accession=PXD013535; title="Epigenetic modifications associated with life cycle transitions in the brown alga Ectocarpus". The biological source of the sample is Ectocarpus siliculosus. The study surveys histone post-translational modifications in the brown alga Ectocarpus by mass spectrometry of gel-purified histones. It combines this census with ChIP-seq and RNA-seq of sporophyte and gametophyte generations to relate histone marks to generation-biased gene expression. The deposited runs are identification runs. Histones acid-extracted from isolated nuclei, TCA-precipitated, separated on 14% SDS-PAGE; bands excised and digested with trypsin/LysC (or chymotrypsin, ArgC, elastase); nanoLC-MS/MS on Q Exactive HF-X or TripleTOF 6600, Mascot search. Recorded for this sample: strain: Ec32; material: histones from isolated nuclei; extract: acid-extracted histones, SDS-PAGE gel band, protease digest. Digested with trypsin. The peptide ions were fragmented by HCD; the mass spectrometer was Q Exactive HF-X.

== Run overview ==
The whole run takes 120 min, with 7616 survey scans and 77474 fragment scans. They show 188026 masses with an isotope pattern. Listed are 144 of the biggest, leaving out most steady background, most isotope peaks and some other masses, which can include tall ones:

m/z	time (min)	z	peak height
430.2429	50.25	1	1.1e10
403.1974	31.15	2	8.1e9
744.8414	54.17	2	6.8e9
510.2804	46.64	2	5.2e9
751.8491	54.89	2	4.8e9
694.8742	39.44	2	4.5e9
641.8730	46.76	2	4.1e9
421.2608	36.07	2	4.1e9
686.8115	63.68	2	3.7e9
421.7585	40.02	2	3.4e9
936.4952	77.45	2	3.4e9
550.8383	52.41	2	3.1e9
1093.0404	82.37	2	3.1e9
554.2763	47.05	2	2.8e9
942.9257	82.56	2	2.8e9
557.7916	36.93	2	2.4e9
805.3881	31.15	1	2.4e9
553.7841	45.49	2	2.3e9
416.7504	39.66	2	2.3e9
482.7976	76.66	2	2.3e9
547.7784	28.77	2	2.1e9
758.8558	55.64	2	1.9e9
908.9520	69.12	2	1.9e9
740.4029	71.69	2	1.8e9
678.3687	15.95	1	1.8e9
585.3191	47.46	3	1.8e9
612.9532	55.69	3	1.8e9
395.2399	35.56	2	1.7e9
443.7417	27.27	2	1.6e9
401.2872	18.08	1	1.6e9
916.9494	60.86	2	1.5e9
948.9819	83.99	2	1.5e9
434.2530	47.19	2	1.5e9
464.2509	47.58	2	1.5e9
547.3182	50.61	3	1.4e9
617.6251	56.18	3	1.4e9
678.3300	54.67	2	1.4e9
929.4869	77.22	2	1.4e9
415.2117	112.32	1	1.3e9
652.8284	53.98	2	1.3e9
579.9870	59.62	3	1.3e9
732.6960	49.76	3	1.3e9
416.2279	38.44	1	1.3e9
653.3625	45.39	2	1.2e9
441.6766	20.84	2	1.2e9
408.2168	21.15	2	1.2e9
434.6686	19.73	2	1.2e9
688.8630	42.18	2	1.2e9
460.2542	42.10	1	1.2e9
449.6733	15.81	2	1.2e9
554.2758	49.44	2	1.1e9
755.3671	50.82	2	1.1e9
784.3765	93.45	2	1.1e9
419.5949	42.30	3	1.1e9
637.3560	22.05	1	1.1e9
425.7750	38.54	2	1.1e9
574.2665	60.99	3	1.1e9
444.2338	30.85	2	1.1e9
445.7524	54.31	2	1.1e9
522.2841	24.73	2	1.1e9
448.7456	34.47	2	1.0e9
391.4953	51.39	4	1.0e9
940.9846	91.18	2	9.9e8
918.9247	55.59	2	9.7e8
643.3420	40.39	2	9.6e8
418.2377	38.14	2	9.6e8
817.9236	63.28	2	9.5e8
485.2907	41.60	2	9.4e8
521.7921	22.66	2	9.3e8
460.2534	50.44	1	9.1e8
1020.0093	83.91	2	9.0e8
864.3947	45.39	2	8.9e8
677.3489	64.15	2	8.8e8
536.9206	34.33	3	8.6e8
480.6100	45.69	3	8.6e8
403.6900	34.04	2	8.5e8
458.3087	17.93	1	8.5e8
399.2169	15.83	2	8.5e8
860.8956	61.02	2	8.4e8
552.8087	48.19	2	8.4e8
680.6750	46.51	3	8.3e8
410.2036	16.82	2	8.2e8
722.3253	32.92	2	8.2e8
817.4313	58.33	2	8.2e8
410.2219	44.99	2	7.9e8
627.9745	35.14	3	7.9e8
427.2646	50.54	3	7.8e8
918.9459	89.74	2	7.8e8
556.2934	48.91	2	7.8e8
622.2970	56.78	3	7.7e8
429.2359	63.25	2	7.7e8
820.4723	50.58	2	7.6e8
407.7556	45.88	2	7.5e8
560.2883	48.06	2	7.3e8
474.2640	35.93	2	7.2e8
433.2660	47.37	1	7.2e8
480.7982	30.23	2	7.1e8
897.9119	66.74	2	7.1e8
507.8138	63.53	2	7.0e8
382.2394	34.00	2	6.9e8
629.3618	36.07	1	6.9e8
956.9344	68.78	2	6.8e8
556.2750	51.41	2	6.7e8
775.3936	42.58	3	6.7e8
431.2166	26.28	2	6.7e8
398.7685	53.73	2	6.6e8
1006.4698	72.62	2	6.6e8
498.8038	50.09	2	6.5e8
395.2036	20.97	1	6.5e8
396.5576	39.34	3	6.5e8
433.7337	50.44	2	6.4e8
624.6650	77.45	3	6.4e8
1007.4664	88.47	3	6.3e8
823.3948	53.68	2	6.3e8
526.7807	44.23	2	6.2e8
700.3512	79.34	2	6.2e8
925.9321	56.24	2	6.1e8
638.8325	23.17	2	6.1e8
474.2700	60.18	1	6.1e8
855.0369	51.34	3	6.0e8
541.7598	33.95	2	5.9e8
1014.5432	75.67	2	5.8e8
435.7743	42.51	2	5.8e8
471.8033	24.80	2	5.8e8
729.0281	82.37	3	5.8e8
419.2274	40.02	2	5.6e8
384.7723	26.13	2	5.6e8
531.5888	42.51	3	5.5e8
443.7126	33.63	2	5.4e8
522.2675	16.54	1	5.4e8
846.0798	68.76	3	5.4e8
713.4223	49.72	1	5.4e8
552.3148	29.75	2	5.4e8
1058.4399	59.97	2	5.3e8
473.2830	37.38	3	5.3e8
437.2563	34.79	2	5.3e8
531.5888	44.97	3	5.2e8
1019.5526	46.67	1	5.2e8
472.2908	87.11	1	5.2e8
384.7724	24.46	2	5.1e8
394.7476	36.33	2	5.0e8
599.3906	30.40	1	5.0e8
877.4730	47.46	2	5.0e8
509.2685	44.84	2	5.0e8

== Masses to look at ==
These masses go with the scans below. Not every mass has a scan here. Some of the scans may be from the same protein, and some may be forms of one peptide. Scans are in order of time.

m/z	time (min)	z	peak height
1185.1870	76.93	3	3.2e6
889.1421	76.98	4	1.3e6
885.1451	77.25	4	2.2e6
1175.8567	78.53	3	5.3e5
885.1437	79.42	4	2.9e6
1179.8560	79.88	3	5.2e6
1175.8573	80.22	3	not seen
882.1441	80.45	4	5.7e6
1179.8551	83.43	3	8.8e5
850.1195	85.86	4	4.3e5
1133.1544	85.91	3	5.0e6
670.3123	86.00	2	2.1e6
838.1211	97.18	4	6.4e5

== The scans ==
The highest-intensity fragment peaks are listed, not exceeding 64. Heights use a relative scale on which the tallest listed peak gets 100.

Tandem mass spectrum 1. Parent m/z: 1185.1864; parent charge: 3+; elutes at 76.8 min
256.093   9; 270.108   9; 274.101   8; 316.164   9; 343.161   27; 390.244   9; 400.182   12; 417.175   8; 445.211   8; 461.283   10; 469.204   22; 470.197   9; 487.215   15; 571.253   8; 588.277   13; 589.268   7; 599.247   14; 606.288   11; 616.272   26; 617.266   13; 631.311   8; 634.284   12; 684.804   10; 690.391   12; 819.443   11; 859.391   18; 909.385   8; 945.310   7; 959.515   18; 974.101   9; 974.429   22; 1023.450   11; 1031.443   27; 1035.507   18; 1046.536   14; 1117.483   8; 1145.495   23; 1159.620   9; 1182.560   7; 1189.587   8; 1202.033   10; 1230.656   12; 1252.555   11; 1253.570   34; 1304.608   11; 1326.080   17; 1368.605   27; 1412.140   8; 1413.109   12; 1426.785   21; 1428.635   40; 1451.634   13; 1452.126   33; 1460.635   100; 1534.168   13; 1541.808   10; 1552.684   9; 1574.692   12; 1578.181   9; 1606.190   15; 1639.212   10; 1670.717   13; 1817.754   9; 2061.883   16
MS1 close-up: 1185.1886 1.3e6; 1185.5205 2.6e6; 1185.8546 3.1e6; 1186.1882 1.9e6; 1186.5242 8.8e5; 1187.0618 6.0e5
ID: NVEGSFPGDFTLGGNPFGSSW[Dioxidation]DAM[Oxidation]SEETQASKR (85%)
From: Light harvesting complex protein (LHCP48, D8LNK6)
Fragment ions:
mz,ion
390.244,y3 +SKR
461.283,y4 +A
690.391,y6 +TQ
819.443,y7 +E
1035.507,y9 +SE
1182.560,y10 +M[Oxidation]
1253.570,y11 +A
1368.605,y12 +D
684.804,y12++
1817.754,y16
909.385,y16++
2061.883,y18 +PF
1031.443,y18++
1145.495,y21++ +GGN
1202.033,y22++ +L
1252.555,y23++ +T
1326.080,y24++ +F
1460.635,y27++ +PGD
1534.168,y28++ +F
1606.190,y30++ +GS
1670.717,y31++ +E
343.161,b3 +NVE
400.182,b4 +G
487.215,b5 +S
634.284,b6 +F
1189.587,y11-CH4SO
1304.608,y12-CH4SO
1428.635,y27-CH4SO++
1451.634,y27-H2O++
1452.126,y27-NH3++
469.204,b5-H2O
470.197,b5-NH3
616.272,b6-H2O
617.266,b6-NH3
606.288,a6
270.108,internal-PGD
417.175,internal-FPGD
631.311,internal-PGDFTL

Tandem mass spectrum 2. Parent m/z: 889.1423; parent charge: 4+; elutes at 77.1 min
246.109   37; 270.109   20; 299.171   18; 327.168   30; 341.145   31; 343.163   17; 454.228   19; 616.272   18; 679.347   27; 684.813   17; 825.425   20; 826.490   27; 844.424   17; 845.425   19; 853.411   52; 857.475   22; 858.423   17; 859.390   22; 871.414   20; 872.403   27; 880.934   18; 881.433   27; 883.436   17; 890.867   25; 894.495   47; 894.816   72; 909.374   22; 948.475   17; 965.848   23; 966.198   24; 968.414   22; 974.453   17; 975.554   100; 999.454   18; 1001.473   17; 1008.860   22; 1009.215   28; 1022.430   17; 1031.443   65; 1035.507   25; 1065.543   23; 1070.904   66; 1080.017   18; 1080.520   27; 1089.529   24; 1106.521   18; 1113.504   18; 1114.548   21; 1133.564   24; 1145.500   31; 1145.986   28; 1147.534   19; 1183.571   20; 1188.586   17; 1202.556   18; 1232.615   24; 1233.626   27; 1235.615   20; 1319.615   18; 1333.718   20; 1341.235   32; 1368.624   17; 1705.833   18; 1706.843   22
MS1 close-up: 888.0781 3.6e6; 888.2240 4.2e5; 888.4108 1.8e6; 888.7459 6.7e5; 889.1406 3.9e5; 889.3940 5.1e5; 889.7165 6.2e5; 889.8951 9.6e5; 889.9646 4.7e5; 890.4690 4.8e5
ID: NVEGSFPGDFTLGGNPFGSSW[Dioxidation]DAM[Oxidation]SEETQASKR (35%)
From: Light harvesting complex protein (LHCP48, D8LNK6), if the peptide is right
Fragment ions:
mz,ion
948.475,y8
1035.507,y9 +S
1368.624,y12 +DAM[Oxidation]
684.813,y12++
909.374,y16++
1031.443,y18++ +PF
1145.500,y21++ +GGN
343.163,b3 +NVE
999.454,y18-CH4SO++
1022.430,y18-H2O++
616.272,b6-H2O

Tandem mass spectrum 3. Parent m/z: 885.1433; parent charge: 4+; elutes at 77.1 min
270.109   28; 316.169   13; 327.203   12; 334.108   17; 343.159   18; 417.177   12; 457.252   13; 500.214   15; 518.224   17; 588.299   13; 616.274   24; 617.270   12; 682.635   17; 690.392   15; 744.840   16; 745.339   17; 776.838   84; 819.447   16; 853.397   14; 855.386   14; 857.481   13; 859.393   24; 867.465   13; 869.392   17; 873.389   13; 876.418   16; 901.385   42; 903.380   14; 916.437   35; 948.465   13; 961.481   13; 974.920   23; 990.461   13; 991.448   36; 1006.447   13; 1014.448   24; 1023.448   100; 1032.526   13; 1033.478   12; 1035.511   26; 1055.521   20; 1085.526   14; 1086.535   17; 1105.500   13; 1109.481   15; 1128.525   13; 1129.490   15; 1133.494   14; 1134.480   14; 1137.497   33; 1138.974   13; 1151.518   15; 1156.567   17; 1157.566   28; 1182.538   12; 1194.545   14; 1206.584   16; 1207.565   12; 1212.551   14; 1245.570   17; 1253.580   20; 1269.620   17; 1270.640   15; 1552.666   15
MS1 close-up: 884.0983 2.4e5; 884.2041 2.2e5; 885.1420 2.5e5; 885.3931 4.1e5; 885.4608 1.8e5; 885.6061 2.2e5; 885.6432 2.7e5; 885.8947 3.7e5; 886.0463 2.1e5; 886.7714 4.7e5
ID: NVEGSFPGDFTLGGNPFGSSW[Oxidation]DAM[Oxidation]SEETQASKR (35%)
From: Light harvesting complex protein (LHCP48, D8LNK6), if the peptide is right
Fragment ions:
mz,ion
690.392,y6
819.447,y7 +E
948.465,y8 +E
1035.511,y9 +S
1182.538,y10 +M[Oxidation]
1253.580,y11 +A
901.385,y16++
974.920,y17++ +F
1023.448,y18++ +P
682.635,y18+++
1137.497,y21++ +GGN
343.159,b3 +NVE
903.380,b9
1151.518,b11 +FT
1552.666,y13-H2O
776.838,y13-H2O++
869.392,y16-CH4SO++
991.448,y18-CH4SO++
1014.448,y18-H2O++
616.274,b6-H2O
1133.494,b11-H2O
1134.480,b11-NH3
270.109,internal-PGD
334.108,internal-DAM[Oxidation]
417.177,internal-FPGD
518.224,internal-PGDFT

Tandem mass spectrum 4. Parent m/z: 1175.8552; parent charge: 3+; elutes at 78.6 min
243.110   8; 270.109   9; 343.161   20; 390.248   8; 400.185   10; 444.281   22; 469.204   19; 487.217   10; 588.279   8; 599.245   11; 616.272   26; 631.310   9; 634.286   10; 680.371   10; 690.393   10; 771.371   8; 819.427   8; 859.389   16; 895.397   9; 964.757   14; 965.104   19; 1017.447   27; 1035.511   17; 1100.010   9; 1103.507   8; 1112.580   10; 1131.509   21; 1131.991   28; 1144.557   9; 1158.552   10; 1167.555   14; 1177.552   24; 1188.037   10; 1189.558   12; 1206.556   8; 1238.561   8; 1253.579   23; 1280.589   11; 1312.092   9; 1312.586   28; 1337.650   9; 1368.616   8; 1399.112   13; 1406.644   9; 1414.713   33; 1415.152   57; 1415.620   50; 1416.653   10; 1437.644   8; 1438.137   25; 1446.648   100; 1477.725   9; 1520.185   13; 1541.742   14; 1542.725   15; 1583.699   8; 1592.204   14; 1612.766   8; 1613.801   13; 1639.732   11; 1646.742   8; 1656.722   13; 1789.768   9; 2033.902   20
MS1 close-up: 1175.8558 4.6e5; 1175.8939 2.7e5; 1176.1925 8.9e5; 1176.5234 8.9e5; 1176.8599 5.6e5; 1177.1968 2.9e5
Relative to scan 1, this peptide measures about 27.99 Da lighter. Shared peaks include scan 1's b5, b6, y3, y6, y7, y9, y11 and y12. Moved by the same mass, divided by the ion's charge: scan 1's y16 to 1789.768, y16++ to 895.397, y18 to 2033.902, y18++ to 1017.447, y21++ to 1131.509.
ID: NVEGSFPGDFTLGGNPFGSSW[Trp->Kynurenin]DAM[Oxidation]SEETQASKR (85%)
From: Light harvesting complex protein (LHCP48, D8LNK6)
Fragment ions:
mz,ion
390.248,y3 +SKR
690.393,y6 +TQA
819.427,y7 +E
1035.511,y9 +SE
1253.579,y11 +AM[Oxidation]
1368.616,y12 +D
1789.768,y16
895.397,y16++
2033.902,y18 +PF
1017.447,y18++
1131.509,y21++ +GGN
1188.037,y22++ +L
1238.561,y23++ +T
1312.092,y24++ +F
1446.648,y27++ +PGD
1520.185,y28++ +F
1592.204,y30++ +GS
1656.722,y31++ +E
343.161,b3 +NVE
400.185,b4 +G
487.217,b5 +S
634.286,b6 +F
1206.556,y23-CH4SO++
1437.644,y27-H2O++
1438.137,y27-NH3++
1583.699,y30-NH3++
469.204,b5-H2O
616.272,b6-H2O
270.109,internal-PGD
631.310,internal-PGDFTL
1312.586,y24++ isotope

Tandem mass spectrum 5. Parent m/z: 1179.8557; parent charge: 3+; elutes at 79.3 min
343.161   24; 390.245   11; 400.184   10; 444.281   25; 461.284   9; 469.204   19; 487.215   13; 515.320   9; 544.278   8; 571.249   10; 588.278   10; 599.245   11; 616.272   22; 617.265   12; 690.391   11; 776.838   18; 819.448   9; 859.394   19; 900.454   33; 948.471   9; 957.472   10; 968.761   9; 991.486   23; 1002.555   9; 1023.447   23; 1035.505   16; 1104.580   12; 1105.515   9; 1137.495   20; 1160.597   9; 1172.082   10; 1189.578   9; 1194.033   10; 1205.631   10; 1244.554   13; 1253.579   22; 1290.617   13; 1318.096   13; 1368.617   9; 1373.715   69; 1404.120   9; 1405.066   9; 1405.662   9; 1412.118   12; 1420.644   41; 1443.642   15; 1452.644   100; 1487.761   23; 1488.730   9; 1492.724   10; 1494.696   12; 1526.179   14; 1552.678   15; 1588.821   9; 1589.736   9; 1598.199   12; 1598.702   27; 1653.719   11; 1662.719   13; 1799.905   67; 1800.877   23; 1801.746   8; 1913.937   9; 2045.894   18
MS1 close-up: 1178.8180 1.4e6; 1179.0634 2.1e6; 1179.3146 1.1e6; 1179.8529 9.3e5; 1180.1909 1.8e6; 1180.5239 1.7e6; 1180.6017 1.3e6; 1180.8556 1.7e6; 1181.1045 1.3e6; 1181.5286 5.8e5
Relative to scan 4, the neutral mass is about 12.00 Da heavier. Recurring here: scan 4's b3, b4, b5, y3, y6, y9, y11 and y12. Shifted by that mass, divided by the ion's charge: scan 4's y16 to 1801.746, y18 to 2045.894, y18++ to 1023.447, y21++ to 1137.495, y22++ to 1194.033.
ID: NVEGSFPGDFTLGGNPFGSSW[Oxidation]DAM[Oxidation]SEETQASKR (65%); or NVEGSFPGDFTLGGNP[Oxidation]FGSSWDAM[Oxidation]SEETQASKR (5%)
From: Light harvesting complex protein (LHCP48, D8LNK6), if the peptide is right
Fragment ions (top candidate):
mz,ion
390.245,y3 +SKR
461.284,y4 +A
690.391,y6 +TQ
948.471,y8 +EE
1035.505,y9 +S
1253.579,y11 +AM[Oxidation]
1368.617,y12 +D
1801.746,y16
2045.894,y18 +PF
1023.447,y18++
1137.495,y21++ +GGN
1194.033,y22++ +L
1244.554,y23++ +T
1318.096,y24++ +F
1404.120,y26++ +GD
1452.644,y27++ +P
1526.179,y28++ +F
1598.199,y30++ +GS
1662.719,y31++ +E
343.161,b3 +NVE
400.184,b4 +G
487.215,b5 +S
1589.736,b16
1189.578,y11-CH4SO
1552.678,y13-H2O
776.838,y13-H2O++
1420.644,y27-CH4SO++
1443.642,y27-H2O++
1653.719,y31-H2O++
469.204,b5-H2O
616.272,b6-H2O
617.265,b6-NH3
1598.702,y30++ isotope

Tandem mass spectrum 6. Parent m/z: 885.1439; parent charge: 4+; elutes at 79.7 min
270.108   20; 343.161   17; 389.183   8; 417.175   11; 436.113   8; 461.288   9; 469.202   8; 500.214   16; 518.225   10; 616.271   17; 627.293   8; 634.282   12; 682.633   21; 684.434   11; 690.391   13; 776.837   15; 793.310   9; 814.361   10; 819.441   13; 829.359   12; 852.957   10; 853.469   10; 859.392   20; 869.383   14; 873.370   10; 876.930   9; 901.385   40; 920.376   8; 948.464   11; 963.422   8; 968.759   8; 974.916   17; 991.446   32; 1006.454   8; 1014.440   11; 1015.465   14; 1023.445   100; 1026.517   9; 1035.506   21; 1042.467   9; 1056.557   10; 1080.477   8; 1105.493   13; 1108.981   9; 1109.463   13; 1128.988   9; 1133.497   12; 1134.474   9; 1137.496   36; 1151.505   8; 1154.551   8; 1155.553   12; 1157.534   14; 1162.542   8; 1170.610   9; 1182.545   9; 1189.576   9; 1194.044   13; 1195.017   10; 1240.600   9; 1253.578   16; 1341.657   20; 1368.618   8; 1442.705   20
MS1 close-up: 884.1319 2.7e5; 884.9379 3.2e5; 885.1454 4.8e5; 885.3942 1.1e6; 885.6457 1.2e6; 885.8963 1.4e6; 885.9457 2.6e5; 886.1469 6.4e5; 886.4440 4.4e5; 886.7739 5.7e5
Relative to scan 4, the neutral mass is about 12.00 Da heavier. The peaks in common include that scan's b3, b6, y6, y7, y9, y11 and y12. Shifted by that mass, divided by the ion's charge: that scan's y16++ to 901.385, y18++ to 1023.445, y21++ to 1137.496, y22++ to 1194.044.
ID: NVEGSFPGDFTLGGNPFGSSW[Oxidation]DAM[Oxidation]SEETQASKR (70%)
From: Light harvesting complex protein (LHCP48, D8LNK6), if the peptide is right
Fragment ions:
mz,ion
461.288,y4
690.391,y6 +TQ
819.441,y7 +E
948.464,y8 +E
1035.506,y9 +S
1182.545,y10 +M[Oxidation]
1253.578,y11 +A
627.293,y11++
1368.618,y12 +D
829.359,y14++ +SW[Oxidation]
901.385,y16++ +GS
974.916,y17++ +F
1023.445,y18++ +P
682.633,y18+++
1080.477,y19++ +N
1108.981,y20++ +G
1137.496,y21++ +G
1194.044,y22++ +L
968.759,y27+++
343.161,b3 +NVE
634.282,b6 +GSF
1151.505,b11
1189.576,y11-CH4SO
776.837,y13-H2O++
869.383,y16-CH4SO++
991.446,y18-CH4SO++
1014.440,y18-H2O++
1105.493,y21-CH4SO++
1128.988,y21-NH3++
469.202,b5-H2O
616.271,b6-H2O
1133.497,b11-H2O
1134.474,b11-NH3
270.108,internal-PGD
389.183,internal-GSFP
417.175,internal-FPGD
518.225,internal-PGDFT

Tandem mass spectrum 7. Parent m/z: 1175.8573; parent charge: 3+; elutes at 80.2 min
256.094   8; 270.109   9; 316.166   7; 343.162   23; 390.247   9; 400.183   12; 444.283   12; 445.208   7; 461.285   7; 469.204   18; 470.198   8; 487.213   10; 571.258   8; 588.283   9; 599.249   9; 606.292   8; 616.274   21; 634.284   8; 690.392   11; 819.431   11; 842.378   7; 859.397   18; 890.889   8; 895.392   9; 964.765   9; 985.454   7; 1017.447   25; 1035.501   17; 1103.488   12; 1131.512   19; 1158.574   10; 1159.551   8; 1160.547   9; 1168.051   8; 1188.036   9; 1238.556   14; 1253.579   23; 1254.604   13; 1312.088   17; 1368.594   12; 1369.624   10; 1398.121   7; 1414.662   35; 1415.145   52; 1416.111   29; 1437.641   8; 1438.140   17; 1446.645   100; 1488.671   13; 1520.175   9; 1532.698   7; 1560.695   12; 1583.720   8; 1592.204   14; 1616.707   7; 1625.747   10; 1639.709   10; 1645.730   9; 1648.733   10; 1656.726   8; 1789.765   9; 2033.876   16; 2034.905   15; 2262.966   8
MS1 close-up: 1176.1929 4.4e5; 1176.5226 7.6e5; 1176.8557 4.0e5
Same precursor as scan 4, but 2 min later. Recurring here: scan 4's y18++, y22++, y23++, y24++, y27++, y28++, y30++ and y31++.
ID: NVEGSFPGDFTLGGNPFGSSW[Trp->Kynurenin]DAM[Oxidation]SEETQASKR (85%)
From: Light harvesting complex protein (LHCP48, D8LNK6)
Fragment ions:
mz,ion
390.247,y3 +SKR
461.285,y4 +A
690.392,y6 +TQ
819.431,y7 +E
1035.501,y9 +SE
1253.579,y11 +AM[Oxidation]
1368.594,y12 +D
1645.730,y14 +SW[Trp->Kynurenin]
1789.765,y16 +GS
895.392,y16++
2033.876,y18 +PF
1017.447,y18++
1188.036,y22++
1238.556,y23++ +T
1312.088,y24++ +F
1369.624,y25++ +D
1398.121,y26++ +G
1446.645,y27++ +P
1520.175,y28++ +F
1592.204,y30++ +GS
1656.726,y31++ +E
343.162,b3 +NVE
400.183,b4 +G
487.213,b5 +S
634.284,b6 +F
985.454,y18-CH4SO++
1437.641,y27-H2O++
1438.140,y27-NH3++
469.204,b5-H2O
616.274,b6-H2O
606.292,a6
270.109,internal-PGD

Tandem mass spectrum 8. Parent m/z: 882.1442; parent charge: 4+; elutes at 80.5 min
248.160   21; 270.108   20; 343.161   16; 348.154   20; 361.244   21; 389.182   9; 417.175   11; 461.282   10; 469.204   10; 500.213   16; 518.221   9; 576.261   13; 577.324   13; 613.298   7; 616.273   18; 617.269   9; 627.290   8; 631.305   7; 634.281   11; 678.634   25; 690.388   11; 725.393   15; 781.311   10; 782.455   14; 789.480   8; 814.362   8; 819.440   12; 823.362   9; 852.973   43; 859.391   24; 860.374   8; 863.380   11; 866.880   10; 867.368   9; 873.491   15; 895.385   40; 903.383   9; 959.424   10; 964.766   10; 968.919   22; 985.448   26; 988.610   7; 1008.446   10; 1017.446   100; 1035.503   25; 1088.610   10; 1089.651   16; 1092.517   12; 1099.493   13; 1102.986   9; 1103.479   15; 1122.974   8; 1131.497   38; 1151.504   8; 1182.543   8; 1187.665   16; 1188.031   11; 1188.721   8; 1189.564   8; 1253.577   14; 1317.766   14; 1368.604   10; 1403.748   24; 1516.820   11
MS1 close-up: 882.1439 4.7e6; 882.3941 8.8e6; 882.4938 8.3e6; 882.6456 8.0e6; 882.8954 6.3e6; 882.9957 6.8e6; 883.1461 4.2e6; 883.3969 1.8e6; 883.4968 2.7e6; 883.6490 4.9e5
The same neutral mass as scan 7, at another charge and at about the same time. Shared peaks include scan 7's y6, y7, y9, y11, y12, y16++, y18++ and y22++.
ID: NVEGSFPGDFTLGGNPFGSSW[Trp->Kynurenin]DAM[Oxidation]SEETQASKR (85%)
From: Light harvesting complex protein (LHCP48, D8LNK6)
Fragment ions:
mz,ion
461.282,y4
690.388,y6 +TQ
819.440,y7 +E
1035.503,y9 +SE
1182.543,y10 +M[Oxidation]
1253.577,y11 +A
627.290,y11++
1368.604,y12 +D
823.362,y14++ +SW[Trp->Kynurenin]
866.880,y15++ +S
895.385,y16++ +G
968.919,y17++ +F
1017.446,y18++ +P
678.634,y18+++
1102.986,y20++ +GN
1131.497,y21++ +G
1188.031,y22++ +L
964.766,y27+++
343.161,b3 +NVE
634.281,b6 +GSF
903.383,b9 +PGD
1151.504,b11 +FT
814.362,y14-H2O++
863.380,y16-CH4SO++
985.448,y18-CH4SO++
1008.446,y18-H2O++
1099.493,y21-CH4SO++
1122.974,y21-NH3++
469.204,b5-H2O
616.273,b6-H2O
270.108,internal-PGD
389.182,internal-GSFP
417.175,internal-FPGD
518.221,internal-PGDFT
631.305,internal-PGDFTL
1103.479,y20++ isotope

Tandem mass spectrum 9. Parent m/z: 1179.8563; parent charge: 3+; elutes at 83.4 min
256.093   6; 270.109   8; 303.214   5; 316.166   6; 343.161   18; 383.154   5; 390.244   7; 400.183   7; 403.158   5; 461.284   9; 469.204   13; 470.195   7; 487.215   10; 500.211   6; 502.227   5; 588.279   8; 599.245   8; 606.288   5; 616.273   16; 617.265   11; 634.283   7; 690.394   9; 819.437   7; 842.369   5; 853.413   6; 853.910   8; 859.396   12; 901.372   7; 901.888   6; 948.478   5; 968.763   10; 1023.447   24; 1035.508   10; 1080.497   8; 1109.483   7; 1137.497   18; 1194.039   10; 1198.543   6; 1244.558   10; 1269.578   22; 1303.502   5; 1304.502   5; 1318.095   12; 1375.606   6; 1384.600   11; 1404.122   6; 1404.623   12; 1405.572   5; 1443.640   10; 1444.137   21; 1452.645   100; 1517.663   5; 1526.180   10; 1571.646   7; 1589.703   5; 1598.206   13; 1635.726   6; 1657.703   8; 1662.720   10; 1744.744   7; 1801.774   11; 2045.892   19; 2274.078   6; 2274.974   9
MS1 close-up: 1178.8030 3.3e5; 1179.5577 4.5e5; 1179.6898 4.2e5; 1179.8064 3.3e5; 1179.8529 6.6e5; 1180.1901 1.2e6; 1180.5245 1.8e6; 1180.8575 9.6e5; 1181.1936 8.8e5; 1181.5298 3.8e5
Against scan 1, this peptide measures about 15.99 Da lighter. Recurring here: scan 1's b4, b5, b6, y3, y4, y6, y7 and y9. Moved by the same mass, divided by the ion's charge: scan 1's y16 to 1801.774, y18 to 2045.892, y18++ to 1023.447, y21++ to 1137.497, y22++ to 1194.039.
ID: NVEGSFPGDFTLGGNPFGSSWDAM[Dioxidation]SEETQASKR (90%)
From: Light harvesting complex protein (LHCP48, D8LNK6)
Fragment ions:
mz,ion
303.214,y2 +KR
390.244,y3 +S
461.284,y4 +A
690.394,y6 +TQ
819.437,y7 +E
948.478,y8 +E
1035.508,y9 +S
1198.543,y10 +M[Dioxidation]
1269.578,y11 +A
1384.600,y12 +D
1657.703,y14 +SW
1744.744,y15 +S
1801.774,y16 +G
2045.892,y18 +PF
1023.447,y18++
1137.497,y21++ +GGN
1194.039,y22++ +L
1244.558,y23++ +T
1318.095,y24++ +F
1375.606,y25++ +D
1404.122,y26++ +G
1452.645,y27++ +P
1526.180,y28++ +F
1598.206,y30++ +GS
1662.720,y31++ +E
343.161,b3 +NVE
400.183,b4 +G
487.215,b5 +S
634.283,b6 +F
1443.640,y27-H2O++
1444.137,y27-NH3++
1517.663,y28-NH3++
383.154,b4-NH3
469.204,b5-H2O
470.195,b5-NH3
616.273,b6-H2O
617.265,b6-NH3
606.288,a6
270.109,internal-PGD
1404.623,y26++ isotope

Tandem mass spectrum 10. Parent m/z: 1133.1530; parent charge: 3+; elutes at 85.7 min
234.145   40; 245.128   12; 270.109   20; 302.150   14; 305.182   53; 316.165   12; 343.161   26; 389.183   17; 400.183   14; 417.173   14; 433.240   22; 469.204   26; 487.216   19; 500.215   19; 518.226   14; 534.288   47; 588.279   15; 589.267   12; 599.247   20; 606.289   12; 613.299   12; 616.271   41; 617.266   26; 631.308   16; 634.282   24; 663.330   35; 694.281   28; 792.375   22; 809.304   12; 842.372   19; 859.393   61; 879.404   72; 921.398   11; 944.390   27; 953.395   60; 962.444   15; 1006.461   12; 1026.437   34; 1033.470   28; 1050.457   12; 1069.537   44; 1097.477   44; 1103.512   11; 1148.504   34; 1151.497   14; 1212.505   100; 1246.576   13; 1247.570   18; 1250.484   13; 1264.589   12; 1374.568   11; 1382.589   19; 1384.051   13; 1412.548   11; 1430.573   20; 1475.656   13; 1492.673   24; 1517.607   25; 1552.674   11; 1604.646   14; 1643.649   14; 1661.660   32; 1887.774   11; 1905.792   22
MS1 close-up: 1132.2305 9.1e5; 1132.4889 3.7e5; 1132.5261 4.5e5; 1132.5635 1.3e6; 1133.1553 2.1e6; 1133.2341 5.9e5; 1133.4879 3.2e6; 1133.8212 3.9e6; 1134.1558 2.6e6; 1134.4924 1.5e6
Against scan 1, this peptide measures about 156.10 Da lighter. The peaks in common include scan 1's b3, b4, b5 and b6. Moved by the same mass: scan 1's y3 to 234.145 (y2 here), y4 to 305.182 (y3 here), y6 to 534.288 (y5 here), y7 to 663.330 (y6 here), y9 to 879.404 (y8 here).
ID: NVEGSFPGDFTLGGNPFGSSW[Dioxidation]DAM[Oxidation]SEETQASK (90%)
From: Light harvesting complex protein (LHCP48, D8LNK6)
Fragment ions:
mz,ion
234.145,y2 +SK
305.182,y3 +A
433.240,y4 +Q
534.288,y5 +T
663.330,y6 +E
792.375,y7 +E
879.404,y8 +S
1026.437,y9 +M[Oxidation]
1097.477,y10 +A
1212.505,y11 +D
1430.573,y12 +W[Dioxidation]
1517.607,y13 +S
1604.646,y14 +S
1661.660,y15 +G
1905.792,y17 +PF
953.395,y17++
1382.589,y26++
343.161,b3 +NVE
400.183,b4 +G
487.216,b5 +S
634.282,b6 +F
1050.457,b10
1151.497,b11 +T
1264.589,b12 +L
1492.673,b15 +GGN
962.444,y9-CH4SO
1148.504,y11-CH4SO
1643.649,y15-H2O
1887.774,y17-H2O
921.398,y17-CH4SO++
944.390,y17-H2O++
469.204,b5-H2O
616.271,b6-H2O
1246.576,b12-H2O
1475.656,b15-NH3
606.289,a6
245.128,internal-FP
270.109,internal-PGD
302.150,internal-FPG
389.183,internal-GSFP
518.226,internal-PGDFT
631.308,internal-PGDFTL
694.281,internal-PFGSSW[Dioxidation]
1247.570,b12-H2O isotope

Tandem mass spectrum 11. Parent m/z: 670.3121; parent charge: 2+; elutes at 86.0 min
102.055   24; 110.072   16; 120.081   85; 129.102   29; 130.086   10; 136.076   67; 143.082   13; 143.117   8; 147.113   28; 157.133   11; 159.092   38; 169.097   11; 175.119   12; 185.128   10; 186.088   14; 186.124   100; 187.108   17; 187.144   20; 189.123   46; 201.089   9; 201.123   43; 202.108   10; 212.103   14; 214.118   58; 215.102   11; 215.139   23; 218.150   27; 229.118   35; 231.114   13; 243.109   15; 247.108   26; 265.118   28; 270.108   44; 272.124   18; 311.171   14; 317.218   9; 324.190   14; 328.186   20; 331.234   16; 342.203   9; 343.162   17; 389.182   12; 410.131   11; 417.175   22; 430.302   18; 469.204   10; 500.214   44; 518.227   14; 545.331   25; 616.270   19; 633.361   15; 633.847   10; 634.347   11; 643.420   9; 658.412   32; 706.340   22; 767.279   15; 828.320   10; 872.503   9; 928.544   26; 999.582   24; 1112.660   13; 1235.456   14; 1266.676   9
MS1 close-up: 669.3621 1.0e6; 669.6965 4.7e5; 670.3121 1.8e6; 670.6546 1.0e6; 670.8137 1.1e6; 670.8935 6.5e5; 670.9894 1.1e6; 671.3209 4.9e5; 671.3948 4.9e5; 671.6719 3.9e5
ID: NVEGSFPGDFTLG (70%)
From: Light harvesting complex protein (LHCP48, D8LNK6), if the peptide is right
Fragment ions:
mz,ion
189.123,y2 +LG
706.340,y7
214.118,b2 +NV
343.162,b3 +E
469.204,b5-H2O
616.270,b6-H2O
186.124,a2
270.108,internal-PGD
389.182,internal-GSFP
417.175,internal-FPGD
518.227,internal-PGDFT
102.055,imm E
120.081,imm F

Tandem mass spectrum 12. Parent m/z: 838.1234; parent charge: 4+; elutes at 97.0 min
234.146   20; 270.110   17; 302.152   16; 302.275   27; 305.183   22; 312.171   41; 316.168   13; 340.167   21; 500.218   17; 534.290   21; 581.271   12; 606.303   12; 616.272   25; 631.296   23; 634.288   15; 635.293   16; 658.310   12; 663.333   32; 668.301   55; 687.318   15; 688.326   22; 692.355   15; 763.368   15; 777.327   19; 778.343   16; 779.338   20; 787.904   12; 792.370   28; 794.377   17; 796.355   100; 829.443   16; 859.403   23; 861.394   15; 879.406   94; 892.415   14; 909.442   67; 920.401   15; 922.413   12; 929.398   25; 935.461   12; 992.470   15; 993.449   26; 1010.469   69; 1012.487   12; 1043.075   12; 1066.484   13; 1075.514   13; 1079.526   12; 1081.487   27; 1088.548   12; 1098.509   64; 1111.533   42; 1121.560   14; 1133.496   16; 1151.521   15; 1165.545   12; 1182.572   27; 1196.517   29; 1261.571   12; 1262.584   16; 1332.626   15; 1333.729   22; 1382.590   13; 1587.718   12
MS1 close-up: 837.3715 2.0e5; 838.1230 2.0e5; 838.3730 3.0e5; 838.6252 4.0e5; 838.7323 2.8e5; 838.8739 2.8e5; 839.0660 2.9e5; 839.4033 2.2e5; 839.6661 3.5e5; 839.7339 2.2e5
Against scan 10, this peptide measures about 47.97 Da lighter. Shared peaks include that scan's b6, b11, y2, y3, y5, y6, y7 and y8. Shifted by that mass, divided by the ion's charge: scan 10's y12 to 1382.590, y17++ to 929.398.
ID: NVEGSFPGDFTLGGNPFGSSWDAMSEETQASK (90%)
From: Light harvesting complex protein (LHCP48, D8LNK6)
Fragment ions:
mz,ion
234.146,y2 +SK
305.183,y3 +A
534.290,y5 +TQ
663.333,y6 +E
792.370,y7 +E
879.406,y8 +S
1081.487,y10 +AM
1196.517,y11 +D
1382.590,y12 +W
929.398,y17++
634.288,b6
1151.521,b11
861.394,y8-H2O
920.401,y17-H2O++
616.272,b6-H2O
1133.496,b11-H2O
270.110,internal-PGD
302.152,internal-FPG

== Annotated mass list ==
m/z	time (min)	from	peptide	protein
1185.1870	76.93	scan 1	NVEGSFPGDFTLGGNPFGSSW[Dioxidation]DAM[Oxidation]SEETQASKR	LHCP48
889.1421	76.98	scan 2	NVEGSFPGDFTLGGNPFGSSW[Dioxidation]DAM[Oxidation]SEETQASKR (only a guess)	LHCP48, if the peptide is right
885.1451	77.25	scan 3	NVEGSFPGDFTLGGNPFGSSW[Oxidation]DAM[Oxidation]SEETQASKR (only a guess)	LHCP48, if the peptide is right
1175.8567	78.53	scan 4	NVEGSFPGDFTLGGNPFGSSW[Trp->Kynurenin]DAM[Oxidation]SEETQASKR	LHCP48
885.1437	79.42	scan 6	NVEGSFPGDFTLGGNPFGSSW[Oxidation]DAM[Oxidation]SEETQASKR (uncertain)	LHCP48, if the peptide is right
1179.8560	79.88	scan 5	NVEGSFPGDFTLGGNPFGSSW[Oxidation]DAM[Oxidation]SEETQASKR (uncertain)	LHCP48, if the peptide is right
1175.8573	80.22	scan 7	NVEGSFPGDFTLGGNPFGSSW[Trp->Kynurenin]DAM[Oxidation]SEETQASKR	LHCP48
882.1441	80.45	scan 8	NVEGSFPGDFTLGGNPFGSSW[Trp->Kynurenin]DAM[Oxidation]SEETQASKR	LHCP48
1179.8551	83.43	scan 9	NVEGSFPGDFTLGGNPFGSSWDAM[Dioxidation]SEETQASKR	LHCP48
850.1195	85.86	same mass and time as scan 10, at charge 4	NVEGSFPGDFTLGGNPFGSSW[Dioxidation]DAM[Oxidation]SEETQASK	LHCP48
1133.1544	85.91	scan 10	NVEGSFPGDFTLGGNPFGSSW[Dioxidation]DAM[Oxidation]SEETQASK	LHCP48
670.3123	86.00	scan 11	NVEGSFPGDFTLG (uncertain)	LHCP48, if the peptide is right
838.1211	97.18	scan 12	NVEGSFPGDFTLGGNPFGSSWDAMSEETQASK	LHCP48

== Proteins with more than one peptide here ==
- Scans 1, 4, 7, 8, 9, 10 and 12: 2 peptides of Light harvesting complex protein (LHCP48, D8LNK6). These scans cover residues 145-177 of its 377 residues. Scans 2, 3, 5, 6 and 11 may belong here too.